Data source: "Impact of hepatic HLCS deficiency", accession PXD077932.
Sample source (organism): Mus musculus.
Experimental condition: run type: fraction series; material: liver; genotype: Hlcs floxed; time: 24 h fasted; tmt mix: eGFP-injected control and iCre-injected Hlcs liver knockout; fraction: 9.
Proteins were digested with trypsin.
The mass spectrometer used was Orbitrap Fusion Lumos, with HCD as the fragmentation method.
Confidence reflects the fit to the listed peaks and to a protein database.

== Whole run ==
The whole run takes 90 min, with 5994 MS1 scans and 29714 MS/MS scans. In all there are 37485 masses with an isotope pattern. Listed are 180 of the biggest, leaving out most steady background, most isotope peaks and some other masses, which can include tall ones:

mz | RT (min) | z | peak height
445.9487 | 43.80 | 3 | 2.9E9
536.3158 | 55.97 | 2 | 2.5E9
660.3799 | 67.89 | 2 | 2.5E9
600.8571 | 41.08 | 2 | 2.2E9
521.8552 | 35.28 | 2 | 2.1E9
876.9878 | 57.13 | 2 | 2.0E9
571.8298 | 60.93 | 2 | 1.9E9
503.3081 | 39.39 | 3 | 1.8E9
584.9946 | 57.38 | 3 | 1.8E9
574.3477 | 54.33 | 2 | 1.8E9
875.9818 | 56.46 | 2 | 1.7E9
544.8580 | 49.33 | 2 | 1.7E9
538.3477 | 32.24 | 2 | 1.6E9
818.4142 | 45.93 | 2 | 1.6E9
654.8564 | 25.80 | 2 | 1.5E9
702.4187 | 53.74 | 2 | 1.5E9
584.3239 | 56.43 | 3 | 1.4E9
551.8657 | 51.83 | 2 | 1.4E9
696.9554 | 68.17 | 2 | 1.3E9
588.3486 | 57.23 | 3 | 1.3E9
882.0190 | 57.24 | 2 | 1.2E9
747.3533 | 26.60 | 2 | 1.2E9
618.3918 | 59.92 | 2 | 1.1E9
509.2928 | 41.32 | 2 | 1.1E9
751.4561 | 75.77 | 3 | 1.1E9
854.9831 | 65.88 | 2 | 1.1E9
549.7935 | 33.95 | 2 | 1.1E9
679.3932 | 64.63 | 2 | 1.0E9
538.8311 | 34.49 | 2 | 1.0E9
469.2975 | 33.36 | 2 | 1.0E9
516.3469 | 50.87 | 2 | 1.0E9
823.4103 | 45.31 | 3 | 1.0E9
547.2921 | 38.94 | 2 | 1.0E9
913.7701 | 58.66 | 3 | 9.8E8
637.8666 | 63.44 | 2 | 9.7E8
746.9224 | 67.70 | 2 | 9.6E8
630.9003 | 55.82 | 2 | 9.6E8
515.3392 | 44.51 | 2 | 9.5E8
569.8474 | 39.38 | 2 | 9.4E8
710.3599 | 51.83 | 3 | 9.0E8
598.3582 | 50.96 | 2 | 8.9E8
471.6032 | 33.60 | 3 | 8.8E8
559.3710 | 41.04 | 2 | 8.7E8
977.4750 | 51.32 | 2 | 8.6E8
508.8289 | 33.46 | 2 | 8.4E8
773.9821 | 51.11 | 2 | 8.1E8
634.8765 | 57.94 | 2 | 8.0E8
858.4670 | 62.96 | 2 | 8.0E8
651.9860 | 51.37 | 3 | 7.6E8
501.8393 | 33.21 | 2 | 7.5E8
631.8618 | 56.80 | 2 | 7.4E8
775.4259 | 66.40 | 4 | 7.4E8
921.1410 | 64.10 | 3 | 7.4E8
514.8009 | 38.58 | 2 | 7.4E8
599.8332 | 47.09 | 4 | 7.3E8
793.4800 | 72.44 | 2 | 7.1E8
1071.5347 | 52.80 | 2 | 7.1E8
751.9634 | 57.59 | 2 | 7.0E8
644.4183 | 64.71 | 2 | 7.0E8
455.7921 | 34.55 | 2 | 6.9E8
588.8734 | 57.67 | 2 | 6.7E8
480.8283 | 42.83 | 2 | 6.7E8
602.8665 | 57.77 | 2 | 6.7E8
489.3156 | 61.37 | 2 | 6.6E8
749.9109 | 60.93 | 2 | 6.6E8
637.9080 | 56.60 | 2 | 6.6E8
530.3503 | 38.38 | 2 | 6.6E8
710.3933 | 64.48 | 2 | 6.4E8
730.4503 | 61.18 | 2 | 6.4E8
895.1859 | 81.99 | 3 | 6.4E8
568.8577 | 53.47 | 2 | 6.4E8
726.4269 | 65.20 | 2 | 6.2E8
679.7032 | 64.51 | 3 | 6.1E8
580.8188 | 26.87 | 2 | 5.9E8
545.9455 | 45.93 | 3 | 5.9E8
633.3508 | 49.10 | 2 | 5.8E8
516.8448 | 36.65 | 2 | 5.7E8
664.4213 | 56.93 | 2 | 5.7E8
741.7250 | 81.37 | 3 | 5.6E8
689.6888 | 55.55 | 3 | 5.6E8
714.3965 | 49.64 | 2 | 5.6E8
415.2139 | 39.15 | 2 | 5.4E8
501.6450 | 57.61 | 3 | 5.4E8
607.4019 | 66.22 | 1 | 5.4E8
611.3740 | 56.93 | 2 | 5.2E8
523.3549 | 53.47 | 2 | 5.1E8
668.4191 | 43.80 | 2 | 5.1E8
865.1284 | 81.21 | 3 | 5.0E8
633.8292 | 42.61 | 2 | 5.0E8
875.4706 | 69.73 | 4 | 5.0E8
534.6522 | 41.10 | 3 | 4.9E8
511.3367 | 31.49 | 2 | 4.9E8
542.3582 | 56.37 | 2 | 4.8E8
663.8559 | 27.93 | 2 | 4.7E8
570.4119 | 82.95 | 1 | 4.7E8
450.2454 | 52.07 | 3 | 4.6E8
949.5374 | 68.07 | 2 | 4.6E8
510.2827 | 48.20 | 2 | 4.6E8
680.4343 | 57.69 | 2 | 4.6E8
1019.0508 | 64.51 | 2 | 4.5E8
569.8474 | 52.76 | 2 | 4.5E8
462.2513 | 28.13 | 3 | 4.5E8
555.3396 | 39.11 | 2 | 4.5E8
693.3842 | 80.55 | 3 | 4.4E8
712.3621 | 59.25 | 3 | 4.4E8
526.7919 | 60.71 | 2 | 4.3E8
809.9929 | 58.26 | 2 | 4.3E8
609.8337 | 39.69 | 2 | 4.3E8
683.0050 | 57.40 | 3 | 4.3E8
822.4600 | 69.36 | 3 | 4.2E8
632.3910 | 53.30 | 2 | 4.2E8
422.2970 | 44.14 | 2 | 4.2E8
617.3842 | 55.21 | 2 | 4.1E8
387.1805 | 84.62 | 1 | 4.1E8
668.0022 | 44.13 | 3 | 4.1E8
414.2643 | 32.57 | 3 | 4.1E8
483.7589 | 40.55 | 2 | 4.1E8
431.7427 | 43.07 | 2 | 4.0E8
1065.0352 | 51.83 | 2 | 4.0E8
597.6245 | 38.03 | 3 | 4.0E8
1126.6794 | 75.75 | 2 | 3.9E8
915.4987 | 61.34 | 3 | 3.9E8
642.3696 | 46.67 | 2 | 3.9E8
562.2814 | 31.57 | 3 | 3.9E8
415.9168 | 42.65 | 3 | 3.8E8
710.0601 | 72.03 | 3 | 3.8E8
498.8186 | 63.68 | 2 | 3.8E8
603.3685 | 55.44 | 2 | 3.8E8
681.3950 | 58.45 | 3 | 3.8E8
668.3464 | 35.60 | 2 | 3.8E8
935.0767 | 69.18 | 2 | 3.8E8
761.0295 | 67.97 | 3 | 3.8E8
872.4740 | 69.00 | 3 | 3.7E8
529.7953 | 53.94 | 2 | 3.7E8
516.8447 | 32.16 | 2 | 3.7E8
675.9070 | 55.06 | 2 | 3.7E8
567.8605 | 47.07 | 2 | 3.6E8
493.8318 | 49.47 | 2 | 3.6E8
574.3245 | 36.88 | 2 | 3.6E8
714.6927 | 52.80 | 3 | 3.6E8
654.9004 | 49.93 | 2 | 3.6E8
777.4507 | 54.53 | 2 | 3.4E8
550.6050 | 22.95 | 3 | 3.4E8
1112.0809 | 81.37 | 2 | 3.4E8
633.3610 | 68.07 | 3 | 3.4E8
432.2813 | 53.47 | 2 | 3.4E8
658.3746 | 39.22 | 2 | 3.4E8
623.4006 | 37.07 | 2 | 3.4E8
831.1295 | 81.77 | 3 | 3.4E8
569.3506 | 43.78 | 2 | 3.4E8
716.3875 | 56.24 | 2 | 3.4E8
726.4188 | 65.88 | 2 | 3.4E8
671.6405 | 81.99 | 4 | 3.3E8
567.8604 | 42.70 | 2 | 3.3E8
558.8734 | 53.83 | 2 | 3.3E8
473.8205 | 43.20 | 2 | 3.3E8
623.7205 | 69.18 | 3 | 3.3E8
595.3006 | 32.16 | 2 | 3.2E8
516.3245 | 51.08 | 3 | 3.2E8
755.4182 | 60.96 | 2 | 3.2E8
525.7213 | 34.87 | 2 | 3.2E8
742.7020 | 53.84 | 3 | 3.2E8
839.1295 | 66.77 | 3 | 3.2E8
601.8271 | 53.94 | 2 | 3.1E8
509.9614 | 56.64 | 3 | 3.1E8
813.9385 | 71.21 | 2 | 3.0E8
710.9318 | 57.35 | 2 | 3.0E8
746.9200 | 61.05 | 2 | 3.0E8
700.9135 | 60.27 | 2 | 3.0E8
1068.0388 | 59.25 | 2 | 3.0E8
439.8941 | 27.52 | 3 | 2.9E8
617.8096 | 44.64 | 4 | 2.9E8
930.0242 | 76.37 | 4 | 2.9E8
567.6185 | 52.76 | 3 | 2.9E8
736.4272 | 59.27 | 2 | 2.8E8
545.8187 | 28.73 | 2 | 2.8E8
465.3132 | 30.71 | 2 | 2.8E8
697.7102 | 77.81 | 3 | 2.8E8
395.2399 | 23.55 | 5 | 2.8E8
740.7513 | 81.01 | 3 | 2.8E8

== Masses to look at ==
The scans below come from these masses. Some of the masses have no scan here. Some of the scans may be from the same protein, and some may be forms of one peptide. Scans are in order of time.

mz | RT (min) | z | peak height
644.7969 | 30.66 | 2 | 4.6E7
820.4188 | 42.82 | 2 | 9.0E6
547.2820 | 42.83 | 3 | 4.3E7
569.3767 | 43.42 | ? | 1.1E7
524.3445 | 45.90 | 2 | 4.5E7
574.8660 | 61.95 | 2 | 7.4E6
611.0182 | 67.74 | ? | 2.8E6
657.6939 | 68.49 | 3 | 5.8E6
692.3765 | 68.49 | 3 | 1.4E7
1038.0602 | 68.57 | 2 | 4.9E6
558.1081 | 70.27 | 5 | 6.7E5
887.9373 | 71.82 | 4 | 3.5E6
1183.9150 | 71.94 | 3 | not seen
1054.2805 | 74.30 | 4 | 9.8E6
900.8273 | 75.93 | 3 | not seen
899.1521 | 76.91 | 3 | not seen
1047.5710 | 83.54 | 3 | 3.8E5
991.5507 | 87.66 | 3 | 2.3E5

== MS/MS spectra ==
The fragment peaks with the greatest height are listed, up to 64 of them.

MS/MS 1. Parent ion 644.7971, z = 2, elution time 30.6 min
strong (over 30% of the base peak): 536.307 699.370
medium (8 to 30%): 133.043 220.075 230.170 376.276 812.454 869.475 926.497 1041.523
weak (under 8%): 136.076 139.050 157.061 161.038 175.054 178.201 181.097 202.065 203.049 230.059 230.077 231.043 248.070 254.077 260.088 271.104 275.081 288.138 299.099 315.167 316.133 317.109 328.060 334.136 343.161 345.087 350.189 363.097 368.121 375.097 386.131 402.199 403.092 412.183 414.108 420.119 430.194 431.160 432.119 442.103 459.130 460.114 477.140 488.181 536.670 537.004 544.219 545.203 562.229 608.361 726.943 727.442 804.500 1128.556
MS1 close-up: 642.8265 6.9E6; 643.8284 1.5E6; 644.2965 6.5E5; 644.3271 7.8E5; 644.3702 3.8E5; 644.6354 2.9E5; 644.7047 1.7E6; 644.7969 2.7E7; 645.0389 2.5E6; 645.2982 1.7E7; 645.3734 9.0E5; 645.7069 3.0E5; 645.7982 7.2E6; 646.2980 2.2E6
Fragment matches: a1 = 133.043; imm. Y = 136.076; a2 = 220.075; b2-H2O = 230.059; internal DGG = 230.077; whole tag = 230.170; b2 = 248.070; internal SDG = 260.088; internal SDGG = 317.109; internal DGGI = 343.161; b3-H2O = 345.087; b3 = 363.097; y1 = 376.276; b4 = 420.119; b5-H2O = 459.130; b5 = 477.140; y2 = 536.307; y3 = 699.370; y4 = 812.454; y5 = 869.475; y6 = 926.497; y7 = 1041.523; y8 = 1128.556
Shortlist:
1. C[+57.0215]SDGGIYC[+57.0215]K[+229.1629] (99%)

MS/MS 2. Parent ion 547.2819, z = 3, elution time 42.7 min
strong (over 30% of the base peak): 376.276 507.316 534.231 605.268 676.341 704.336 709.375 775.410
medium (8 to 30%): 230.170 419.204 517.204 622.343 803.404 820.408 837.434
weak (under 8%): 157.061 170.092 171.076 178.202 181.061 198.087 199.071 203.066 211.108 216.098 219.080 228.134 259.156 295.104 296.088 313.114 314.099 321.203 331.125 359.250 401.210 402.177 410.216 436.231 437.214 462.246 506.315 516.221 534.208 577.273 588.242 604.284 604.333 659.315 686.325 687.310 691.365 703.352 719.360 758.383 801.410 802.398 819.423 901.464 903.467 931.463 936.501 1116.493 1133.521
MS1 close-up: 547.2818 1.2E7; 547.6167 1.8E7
Fragment matches: internal QS-H2O = 198.087; internal SD = 203.066; internal QS = 216.098; internal VQ = 228.134; whole tag = 230.170; internal QSD-H2O = 313.114; internal QSD = 331.125; y1-NH3 = 359.250; y1 = 376.276; b3-NH3 = 402.177; y5-H2O++ = 410.216; b3 = 419.204; y2 = 507.316; b4-H2O = 516.221; b4-NH3 = 517.204; b4 = 534.231; a5 = 577.273; b5-NH3 = 588.242; y3-H2O = 604.333; b5 = 605.268; y3 = 622.343; a6 = 676.341; b6-H2O = 686.325; b6-NH3 = 687.310; y4-H2O = 691.365; b6 = 704.336; y4 = 709.375; a7 = 775.410; b7 = 803.404; y5-H2O = 819.423; y5-NH3 = 820.408; y5 = 837.434; a8 = 903.467; b8 = 931.463; y6 = 936.501; b10-NH3 = 1116.493; b10 = 1133.521
Shortlist:
1. RFDDAVVQSDMK[+229.1629] (99%)

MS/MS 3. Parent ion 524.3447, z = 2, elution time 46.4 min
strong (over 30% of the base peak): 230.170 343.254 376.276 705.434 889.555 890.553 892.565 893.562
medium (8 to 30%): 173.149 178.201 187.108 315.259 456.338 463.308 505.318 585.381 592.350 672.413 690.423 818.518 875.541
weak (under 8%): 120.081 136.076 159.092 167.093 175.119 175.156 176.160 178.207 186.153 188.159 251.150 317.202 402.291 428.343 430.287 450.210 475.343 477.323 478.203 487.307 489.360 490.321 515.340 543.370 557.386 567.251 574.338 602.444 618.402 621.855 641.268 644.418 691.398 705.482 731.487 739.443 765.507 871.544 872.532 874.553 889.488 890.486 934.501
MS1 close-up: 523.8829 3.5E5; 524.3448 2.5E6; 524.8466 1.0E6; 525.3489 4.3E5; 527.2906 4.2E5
Fragment matches: none
Shortlist: no reliable match

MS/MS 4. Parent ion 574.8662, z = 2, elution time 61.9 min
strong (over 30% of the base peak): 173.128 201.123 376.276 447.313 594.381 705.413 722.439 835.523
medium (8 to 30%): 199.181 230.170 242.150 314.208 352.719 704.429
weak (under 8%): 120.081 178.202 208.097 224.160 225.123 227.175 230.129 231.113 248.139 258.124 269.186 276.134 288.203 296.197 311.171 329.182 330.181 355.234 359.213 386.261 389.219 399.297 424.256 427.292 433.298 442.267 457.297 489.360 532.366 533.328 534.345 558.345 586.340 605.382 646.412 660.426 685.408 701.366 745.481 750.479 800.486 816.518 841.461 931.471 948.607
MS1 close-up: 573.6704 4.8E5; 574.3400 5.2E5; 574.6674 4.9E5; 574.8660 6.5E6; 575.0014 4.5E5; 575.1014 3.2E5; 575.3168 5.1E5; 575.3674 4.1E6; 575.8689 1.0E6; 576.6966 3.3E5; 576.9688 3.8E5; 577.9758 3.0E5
Fragment matches: imm. F = 120.081; a2 = 173.128; internal LI-CO = 199.181; b2 = 201.123; internal LI = 227.175; whole tag = 230.170; internal LQ = 242.150; internal QF-CO = 248.139; internal QF = 276.134; b3-H2O = 296.197; b3 = 314.208; internal ILQ = 355.234; y1 = 376.276; internal LQF = 389.219; a4 = 399.297; b4 = 427.292; y2 = 447.313; y3 = 594.381; y4-H2O = 704.429; y4-NH3 = 705.413; y4 = 722.439; y5 = 835.523; y6 = 948.607
Shortlist:
1. SLILQFAK[+229.1629] (99%)

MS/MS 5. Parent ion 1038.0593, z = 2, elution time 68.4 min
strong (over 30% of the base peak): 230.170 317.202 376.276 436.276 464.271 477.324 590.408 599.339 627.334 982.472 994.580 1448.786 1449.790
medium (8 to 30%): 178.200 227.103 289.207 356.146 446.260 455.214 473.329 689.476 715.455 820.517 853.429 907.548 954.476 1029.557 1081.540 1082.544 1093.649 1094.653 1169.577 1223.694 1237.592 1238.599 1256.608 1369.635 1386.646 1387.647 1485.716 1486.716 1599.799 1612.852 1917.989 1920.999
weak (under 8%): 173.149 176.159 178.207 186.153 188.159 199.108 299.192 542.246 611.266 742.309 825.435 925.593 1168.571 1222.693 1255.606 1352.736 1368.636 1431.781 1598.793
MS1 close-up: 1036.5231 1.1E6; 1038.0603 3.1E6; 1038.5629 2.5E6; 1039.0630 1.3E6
Fragment matches: internal PE-CO = 199.108; internal PE = 227.103; whole tag = 230.170; a1 = 289.207; b1 = 317.202; internal PEE = 356.146; y1 = 376.276; a2 = 436.276; b2-H2O = 446.260; internal PEEV = 455.214; b2 = 464.271; y2 = 477.324; internal PEEVS = 542.246; y3 = 590.408; a3 = 599.339; b3 = 627.334; y4 = 689.476; y5 = 820.517; a5 = 825.435; b5 = 853.429; y6 = 907.548; a6 = 954.476; b6 = 982.472; y7 = 994.580; precursor-NH3++ = 1029.557; b7 = 1081.540; b7 iso1 = 1082.544; y8 = 1093.649; y8 iso1 = 1094.653; b8 = 1168.571; y9 = 1222.693; b9-H2O = 1237.592; b9 = 1255.606; b10-H2O = 1368.636; b10 = 1386.646; y11 = 1448.786; b11 = 1485.716; b12 = 1598.793; b12 iso1 = 1599.799
Shortlist:
1. [+229.1629]-SFYPEEVSSMVLTK[+229.1629] (99%)

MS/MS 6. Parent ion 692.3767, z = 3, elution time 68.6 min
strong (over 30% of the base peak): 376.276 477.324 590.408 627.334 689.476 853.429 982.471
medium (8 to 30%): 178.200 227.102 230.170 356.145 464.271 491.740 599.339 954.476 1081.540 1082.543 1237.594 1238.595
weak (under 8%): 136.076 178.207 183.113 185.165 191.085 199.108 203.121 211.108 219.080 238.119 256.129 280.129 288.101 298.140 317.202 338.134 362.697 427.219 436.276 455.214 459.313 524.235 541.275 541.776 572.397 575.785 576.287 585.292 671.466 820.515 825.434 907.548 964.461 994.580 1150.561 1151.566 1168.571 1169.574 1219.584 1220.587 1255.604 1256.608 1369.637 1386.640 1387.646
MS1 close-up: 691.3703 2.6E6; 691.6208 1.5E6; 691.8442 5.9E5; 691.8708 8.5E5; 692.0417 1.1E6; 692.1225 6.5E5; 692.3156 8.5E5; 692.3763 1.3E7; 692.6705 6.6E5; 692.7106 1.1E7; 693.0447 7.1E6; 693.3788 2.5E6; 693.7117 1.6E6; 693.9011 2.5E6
Same neutral mass as scan 5, at another charge and at about the same time. The peaks in common include scan 5's b10, y1, y2, y3, y4, y5, y6 and y7.
Fragment matches: imm. Y = 136.076; internal SM-CO = 191.085; internal PE-CO = 199.108; internal SM = 219.080; internal PE = 227.102; whole tag = 230.170; b1 = 317.202; internal PEE-H2O = 338.134; internal PEE = 356.145; y1 = 376.276; a2 = 436.276; internal PEEV = 455.214; y2-H2O = 459.313; b2 = 464.271; y2 = 477.324; y3-H2O = 572.397; y3 = 590.408; a3 = 599.339; b3 = 627.334; y4-H2O = 671.466; y4 = 689.476; y5 = 820.515; a5 = 825.434; b5 = 853.429; y6 = 907.548; a6 = 954.476; b6-H2O = 964.461; b6 = 982.471; y7 = 994.580; b7 = 1081.540; b7 iso1 = 1082.543; b8-H2O = 1150.561; b8 = 1168.571; b9-H2O = 1237.594; b9 = 1255.604; b9 iso1 = 1256.608; b10 = 1386.640; b10 iso1 = 1387.646
Shortlist:
1. [+229.1629]-SFYPEEVSSMVLTK[+229.1629] (99%)

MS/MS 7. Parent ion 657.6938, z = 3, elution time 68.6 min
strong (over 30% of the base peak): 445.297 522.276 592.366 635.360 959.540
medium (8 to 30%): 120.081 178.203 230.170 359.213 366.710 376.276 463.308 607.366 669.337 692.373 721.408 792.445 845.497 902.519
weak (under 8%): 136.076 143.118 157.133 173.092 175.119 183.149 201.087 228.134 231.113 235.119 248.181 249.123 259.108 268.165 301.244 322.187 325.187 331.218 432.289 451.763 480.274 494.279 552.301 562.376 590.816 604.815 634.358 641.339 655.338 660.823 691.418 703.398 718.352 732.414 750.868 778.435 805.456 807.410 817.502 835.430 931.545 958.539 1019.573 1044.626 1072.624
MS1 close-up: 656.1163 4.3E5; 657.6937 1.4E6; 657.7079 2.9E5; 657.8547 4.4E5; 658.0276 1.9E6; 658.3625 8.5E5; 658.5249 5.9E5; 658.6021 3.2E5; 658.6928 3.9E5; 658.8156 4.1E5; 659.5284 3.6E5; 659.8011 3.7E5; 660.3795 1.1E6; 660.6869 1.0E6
Fragment matches: none
Shortlist: unidentified

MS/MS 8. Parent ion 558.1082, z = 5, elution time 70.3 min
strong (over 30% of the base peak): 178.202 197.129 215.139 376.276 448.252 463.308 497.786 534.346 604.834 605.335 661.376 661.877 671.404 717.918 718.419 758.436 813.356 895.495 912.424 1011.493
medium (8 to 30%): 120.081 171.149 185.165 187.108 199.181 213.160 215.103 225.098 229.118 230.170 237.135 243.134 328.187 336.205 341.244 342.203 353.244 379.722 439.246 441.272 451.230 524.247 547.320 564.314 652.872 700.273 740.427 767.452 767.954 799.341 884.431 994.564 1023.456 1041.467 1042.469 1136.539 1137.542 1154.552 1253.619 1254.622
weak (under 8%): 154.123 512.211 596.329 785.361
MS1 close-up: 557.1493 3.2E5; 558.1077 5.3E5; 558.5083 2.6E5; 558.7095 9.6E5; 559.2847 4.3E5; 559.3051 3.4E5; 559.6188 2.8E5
Fragment matches: internal LV-CO = 185.165; internal VD-CO = 187.108; internal LV = 213.160; internal VD = 215.103; a2 = 215.139; internal HS = 225.098; internal LD = 229.118; whole tag = 230.170; internal VH = 237.135; b2 = 243.134; internal LVD = 328.187; y4++ = 336.205; b3 = 342.203; y1 = 376.276; y5++ = 379.722; y6-H2O++ = 439.246; internal VLLD = 441.272; y6++ = 448.252; internal DVVH = 451.230; y2 = 463.308; y7++ = 497.786; y3 = 534.346; y8++ = 547.320; y9++ = 604.834; y9++ iso1 = 605.335; y10++ = 661.376; y10++ iso1 = 661.877; y4 = 671.404; y11++ = 717.918; y11++ iso1 = 718.419; y5-H2O = 740.427; y5 = 758.436; y12++ = 767.452; y12++ iso1 = 767.954; y6 = 895.495; y7 = 994.564; b10-H2O = 1023.456; b10 = 1041.467; b10 iso1 = 1042.469; b11-H2O = 1136.539; b11-H2O iso1 = 1137.542; b11 = 1154.552; b12 = 1253.619; b12 iso1 = 1254.622
Shortlist:
1. ELVDTAHSMGIVVLLDVVHSHASK[+229.1629] (99%)

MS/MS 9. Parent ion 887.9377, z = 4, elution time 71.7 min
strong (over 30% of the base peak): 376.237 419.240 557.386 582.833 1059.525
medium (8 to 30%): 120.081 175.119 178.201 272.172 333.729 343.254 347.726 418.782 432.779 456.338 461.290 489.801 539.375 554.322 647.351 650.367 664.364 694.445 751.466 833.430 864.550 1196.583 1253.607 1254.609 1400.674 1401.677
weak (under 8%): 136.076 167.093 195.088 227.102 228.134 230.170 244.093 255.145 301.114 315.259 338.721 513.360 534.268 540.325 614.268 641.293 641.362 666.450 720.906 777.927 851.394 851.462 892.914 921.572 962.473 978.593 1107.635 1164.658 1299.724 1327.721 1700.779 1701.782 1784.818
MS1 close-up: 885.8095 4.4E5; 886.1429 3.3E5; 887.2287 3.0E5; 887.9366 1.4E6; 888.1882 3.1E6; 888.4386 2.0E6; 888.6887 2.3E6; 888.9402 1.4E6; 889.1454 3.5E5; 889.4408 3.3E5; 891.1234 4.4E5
Fragment matches: imm. F = 120.081; imm. Y = 136.076; internal HG-CO = 167.093; y1 = 175.119; internal HG = 195.088; internal PE = 227.102; internal LN = 228.134; whole tag = 230.170; internal NE = 244.093; y2-NH3 = 255.145; y2 = 272.172; internal GNE = 301.114; a1 = 315.259; b4-H2O++ = 338.721; b1 = 343.254; b4++ = 347.726; b5++ = 376.237; y3 = 419.240; b6++ = 432.779; b2 = 456.338; b7++ = 461.290; b8++ = 489.801; y4 = 534.268; b3-H2O = 539.375; b9++ = 554.322; b3 = 557.386; b10++ = 582.833; internal PEWLD = 641.293; y5 = 647.351; b11++ = 664.364; a4 = 666.450; b4 = 694.445; b12++ = 720.906; b5 = 751.466; b13++ = 777.927; y6 = 833.430; b14++ = 851.462; b6 = 864.550; b7 = 921.572; y7 = 962.473; b8 = 978.593; y8 = 1059.525; b9 = 1107.635; b10 = 1164.658; y9 = 1196.583; y10 = 1253.607; y10 iso1 = 1254.609; a11 = 1299.724; b11 = 1327.721; y11 = 1400.674; y11 iso1 = 1401.677; y14 = 1700.779; y14 iso1 = 1701.782
Shortlist:
1. [+229.1629]-LITHGLGGEGYLNFM[+15.9949]GNEFGHPEWLDFPR (99%)

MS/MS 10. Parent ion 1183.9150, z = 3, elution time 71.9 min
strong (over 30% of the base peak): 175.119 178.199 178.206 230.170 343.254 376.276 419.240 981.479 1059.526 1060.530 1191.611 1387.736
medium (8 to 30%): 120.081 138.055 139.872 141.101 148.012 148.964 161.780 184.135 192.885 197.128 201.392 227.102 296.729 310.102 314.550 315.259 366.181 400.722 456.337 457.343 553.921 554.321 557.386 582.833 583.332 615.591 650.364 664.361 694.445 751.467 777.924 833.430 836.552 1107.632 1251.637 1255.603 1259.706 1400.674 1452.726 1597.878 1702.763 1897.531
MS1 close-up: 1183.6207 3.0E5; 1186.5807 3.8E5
Fragment matches: imm. F = 120.081; y1 = 175.119; whole tag = 230.170; a1 = 315.259; b1 = 343.254; y3 = 419.240; b2 = 456.337; b9++ = 554.321; b3 = 557.386; b10++ = 582.833; b10++ iso1 = 583.332; b11++ = 664.361; b4 = 694.445; b5 = 751.467; b13++ = 777.924; y6 = 833.430; y8 = 1059.526; y8 iso1 = 1060.530; b9 = 1107.632; y11 = 1400.674
Shortlist:
1. [+229.1629]-LITHGLGGEGYLNFM[+15.9949]GNEFGHPEWLDFPR selected as M+1 (98%)

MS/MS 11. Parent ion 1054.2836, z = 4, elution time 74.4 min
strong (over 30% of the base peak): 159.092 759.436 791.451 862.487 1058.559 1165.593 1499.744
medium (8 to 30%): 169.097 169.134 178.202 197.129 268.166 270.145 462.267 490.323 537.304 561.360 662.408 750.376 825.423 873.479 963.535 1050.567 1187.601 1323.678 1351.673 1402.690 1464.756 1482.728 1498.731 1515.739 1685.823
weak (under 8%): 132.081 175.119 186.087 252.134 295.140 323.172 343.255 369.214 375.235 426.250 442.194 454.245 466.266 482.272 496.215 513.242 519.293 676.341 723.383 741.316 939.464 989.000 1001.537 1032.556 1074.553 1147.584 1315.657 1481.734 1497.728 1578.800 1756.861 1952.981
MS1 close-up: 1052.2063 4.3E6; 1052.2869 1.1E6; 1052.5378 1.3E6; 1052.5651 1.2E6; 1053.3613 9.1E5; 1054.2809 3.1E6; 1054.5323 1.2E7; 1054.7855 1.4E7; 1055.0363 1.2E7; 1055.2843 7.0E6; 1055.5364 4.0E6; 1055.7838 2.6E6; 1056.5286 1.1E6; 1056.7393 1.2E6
Fragment matches: none
Shortlist: none found

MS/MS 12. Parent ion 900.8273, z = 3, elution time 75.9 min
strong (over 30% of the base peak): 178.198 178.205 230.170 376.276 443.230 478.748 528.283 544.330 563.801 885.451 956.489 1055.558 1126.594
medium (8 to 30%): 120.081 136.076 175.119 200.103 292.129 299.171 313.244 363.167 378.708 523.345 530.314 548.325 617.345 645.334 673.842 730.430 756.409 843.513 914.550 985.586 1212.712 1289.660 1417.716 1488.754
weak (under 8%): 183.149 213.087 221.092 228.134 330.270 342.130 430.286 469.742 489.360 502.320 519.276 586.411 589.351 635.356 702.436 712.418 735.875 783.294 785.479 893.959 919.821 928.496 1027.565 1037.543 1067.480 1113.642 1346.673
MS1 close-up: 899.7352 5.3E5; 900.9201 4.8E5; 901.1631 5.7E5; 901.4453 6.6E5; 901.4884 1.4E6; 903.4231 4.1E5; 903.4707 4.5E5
Fragment matches: imm. Y = 136.076; internal QA = 200.103; internal PD = 213.087; internal YG = 221.092; internal IN = 228.134; whole tag = 230.170; internal AYG = 292.129; internal AVQ = 299.171; internal PDE = 342.130; internal AYGA = 363.167; y1 = 376.276; b2 = 430.286; y3-H2O = 530.314; b3 = 544.330; y3 = 548.325; y4 = 617.345; y5-H2O = 712.418; y5 = 730.430; b5 = 756.409; y6 = 843.513; b6 = 885.451; y7 = 914.550; a7 = 928.496; b7 = 956.489; y8 = 985.586; a8 = 1027.565; b8-H2O = 1037.543; b8 = 1055.558; y9 = 1113.642; b9 = 1126.594; y10 = 1212.712; b10 = 1289.660; b11 = 1346.673; b12 = 1417.716; b13 = 1488.754
Shortlist:
1. [+229.1629]-SINPDEAVAYGAAVQAAILS[-18.0106]GDK[+229.1629] (80%)
2. [+229.1629]-SINPDEAVAYGAAVQAAILSGD[-18.0106]K[+229.1629] (5%)
3. something else (15%)

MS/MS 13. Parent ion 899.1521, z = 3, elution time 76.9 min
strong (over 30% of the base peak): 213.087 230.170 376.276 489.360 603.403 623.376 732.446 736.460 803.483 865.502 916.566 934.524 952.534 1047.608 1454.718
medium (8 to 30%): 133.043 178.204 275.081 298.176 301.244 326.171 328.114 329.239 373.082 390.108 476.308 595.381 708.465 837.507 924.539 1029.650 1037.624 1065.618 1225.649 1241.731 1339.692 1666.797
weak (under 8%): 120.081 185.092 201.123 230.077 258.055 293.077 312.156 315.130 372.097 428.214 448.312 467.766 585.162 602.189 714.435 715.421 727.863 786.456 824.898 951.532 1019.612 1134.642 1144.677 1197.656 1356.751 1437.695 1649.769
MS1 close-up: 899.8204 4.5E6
Fragment matches: imm. F = 120.081; imm. C(cam) = 133.043; internal DP-CO = 185.092; internal SI = 201.123; internal DP = 213.087; internal ND = 230.077; whole tag = 230.170; internal C[+57.0215]N = 275.081; a1 = 301.244; internal AEN = 315.130; internal PDI = 326.171; internal DPD = 328.114; b1 = 329.239; y1 = 376.276; internal C[+57.0215]ND = 390.108; internal IAEN = 428.214; a2 = 448.312; b2 = 476.308; y2 = 489.360; a3 = 595.381; y3 = 603.403; b3 = 623.376; a4 = 708.465; y4-H2O = 714.435; y4-NH3 = 715.421; y4 = 732.446; b4 = 736.460; y5-NH3 = 786.456; y5 = 803.483; a5 = 837.507; b5 = 865.502; y6 = 916.566; a6 = 924.539; b6-H2O = 934.524; b6 = 952.534; y7 = 1029.650; a7 = 1037.624; b7-H2O = 1047.608; b7 = 1065.618; y8 = 1144.677; a8 = 1197.656; b8 = 1225.649; y9 = 1241.731; b9 = 1339.692; y10 = 1356.751; b10-NH3 = 1437.695; b10 = 1454.718; b12-NH3 = 1649.769; b12 = 1666.797
Shortlist:
1. [+229.1629]-VFFIESIC[+57.0215]NDPDIIAENIK[+229.1629] (99%)

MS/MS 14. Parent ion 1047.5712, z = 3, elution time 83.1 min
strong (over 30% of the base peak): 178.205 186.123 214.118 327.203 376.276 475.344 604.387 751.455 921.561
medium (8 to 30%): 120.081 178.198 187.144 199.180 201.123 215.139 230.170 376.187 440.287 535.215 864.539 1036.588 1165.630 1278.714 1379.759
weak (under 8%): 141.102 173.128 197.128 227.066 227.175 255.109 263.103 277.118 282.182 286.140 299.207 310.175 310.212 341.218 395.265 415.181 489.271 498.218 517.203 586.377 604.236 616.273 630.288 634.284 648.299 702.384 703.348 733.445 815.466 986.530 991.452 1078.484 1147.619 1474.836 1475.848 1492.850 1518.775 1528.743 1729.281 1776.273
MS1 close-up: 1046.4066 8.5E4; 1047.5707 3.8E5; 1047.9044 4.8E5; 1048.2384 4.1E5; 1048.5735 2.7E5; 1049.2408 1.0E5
Fragment matches: imm. F = 120.081; internal SI-CO = 173.128; a2 = 186.123; internal LT-CO = 187.144; internal LT-H2O = 197.128; internal LI-CO = 199.180; internal SI = 201.123; b2 = 214.118; internal LT = 215.139; internal LI = 227.175; whole tag = 230.170; internal FD = 263.103; internal FE = 277.118; internal DLG = 286.140; a3 = 299.207; b3-NH3 = 310.175; b3 = 327.203; internal IFD = 376.187; y1 = 376.276; internal IEDG = 415.181; b4 = 440.287; y2 = 475.344; internal LIFD = 489.271; y3-H2O = 586.377; y3 = 604.387; b6 = 702.384; y4-H2O = 733.445; y4 = 751.455; b7 = 815.466; y5 = 864.539; y6 = 921.561; b10 = 986.530; y7 = 1036.588; y8-H2O = 1147.619; y8 = 1165.630; y9 = 1278.714; y10 = 1379.759; y11-H2O = 1474.836; y11-H2O iso1 = 1475.848; y11 = 1492.850
Shortlist:
1. NVLIFDLGGGTFDVSILTIEDGIFEVK[+229.1629] (99%)

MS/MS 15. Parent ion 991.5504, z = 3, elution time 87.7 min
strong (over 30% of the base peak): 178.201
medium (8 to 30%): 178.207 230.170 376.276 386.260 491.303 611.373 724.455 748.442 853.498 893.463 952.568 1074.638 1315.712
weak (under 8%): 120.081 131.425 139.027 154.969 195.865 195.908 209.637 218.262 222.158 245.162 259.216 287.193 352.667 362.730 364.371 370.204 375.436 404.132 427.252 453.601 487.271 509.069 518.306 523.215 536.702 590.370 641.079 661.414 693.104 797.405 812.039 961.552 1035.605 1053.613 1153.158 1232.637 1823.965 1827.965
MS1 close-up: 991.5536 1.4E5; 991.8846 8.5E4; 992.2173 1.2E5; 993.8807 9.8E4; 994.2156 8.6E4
Fragment matches: imm. F = 120.081; whole tag = 230.170; b1 = 287.193; y1 = 376.276; b2 = 386.260; y2 = 491.303; y3 = 590.370; b4 = 611.373; y4 = 661.414; b5 = 724.455; y5 = 748.442; b6 = 853.498; b7 = 952.568; y7 = 961.552; b8-H2O = 1035.605; b8 = 1053.613; y8 = 1074.638; b10 = 1315.712
Shortlist:
1. [+229.1629]-GVPQIEVTFDIDANGILNVSAVDK[+229.1629] (99%)

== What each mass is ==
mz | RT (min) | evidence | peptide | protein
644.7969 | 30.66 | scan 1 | C[+57.0215]SDGGIYC[+57.0215]K[+229.1629] | Gbe1
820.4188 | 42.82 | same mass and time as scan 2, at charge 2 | RFDDAVVQSDMK[+229.1629] | Hspa8
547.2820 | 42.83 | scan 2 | RFDDAVVQSDMK[+229.1629] | Hspa8
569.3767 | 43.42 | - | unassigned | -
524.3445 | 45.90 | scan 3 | unassigned | -
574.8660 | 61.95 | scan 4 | SLILQFAK[+229.1629] | Pfkfb1
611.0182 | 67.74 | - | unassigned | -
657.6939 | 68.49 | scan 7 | unassigned | -
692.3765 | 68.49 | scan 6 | [+229.1629]-SFYPEEVSSMVLTK[+229.1629] | Hspa8
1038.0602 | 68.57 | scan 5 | [+229.1629]-SFYPEEVSSMVLTK[+229.1629] | Hspa8
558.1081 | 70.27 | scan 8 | ELVDTAHSMGIVVLLDVVHSHASK[+229.1629] | Gbe1
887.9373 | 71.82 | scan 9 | [+229.1629]-LITHGLGGEGYLNFM[+15.9949]GNEFGHPEWLDFPR | Gbe1
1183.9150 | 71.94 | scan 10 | [+229.1629]-LITHGLGGEGYLNFM[+15.9949]GNEFGHPEWLDFPR selected as M+1 | Gbe1
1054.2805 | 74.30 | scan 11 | unassigned | -
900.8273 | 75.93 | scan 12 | [+229.1629]-SINPDEAVAYGAAVQAAILS[-18.0106]GDK[+229.1629] (site uncertain) | Hspa8
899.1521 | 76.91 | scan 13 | [+229.1629]-VFFIESIC[+57.0215]NDPDIIAENIK[+229.1629] | Pfkfb1
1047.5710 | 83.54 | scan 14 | NVLIFDLGGGTFDVSILTIEDGIFEVK[+229.1629] | Hspa8 (or a close relative)
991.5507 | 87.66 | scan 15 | [+229.1629]-GVPQIEVTFDIDANGILNVSAVDK[+229.1629] | Hspa8

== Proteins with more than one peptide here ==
- Scans 1, 8, 9 and 10: 3 peptides of 1,4-alpha-glucan-branching enzyme (Gbe1, Q9D6Y9). These scans cover residues 81-89, 271-294 and 525-553 of its 702 residues.
- Scans 2, 5, 6, 12, 14 and 15: 5 peptides of Heat shock cognate 71 kDa protein (Hspa8, P63017). These scans cover residues 77-88, 113-126, 194-220, 362-384 and 470-493 of its 646 residues. 1 of the peptides could also come from a close relative.
- Scans 4 and 13: 2 peptides of 6-phosphofructo-2-kinase/fructose-2,6-bisphosphatase 1 (Pfkfb1, P70266). These scans cover residues 141-148 and 154-172 of its 471 residues.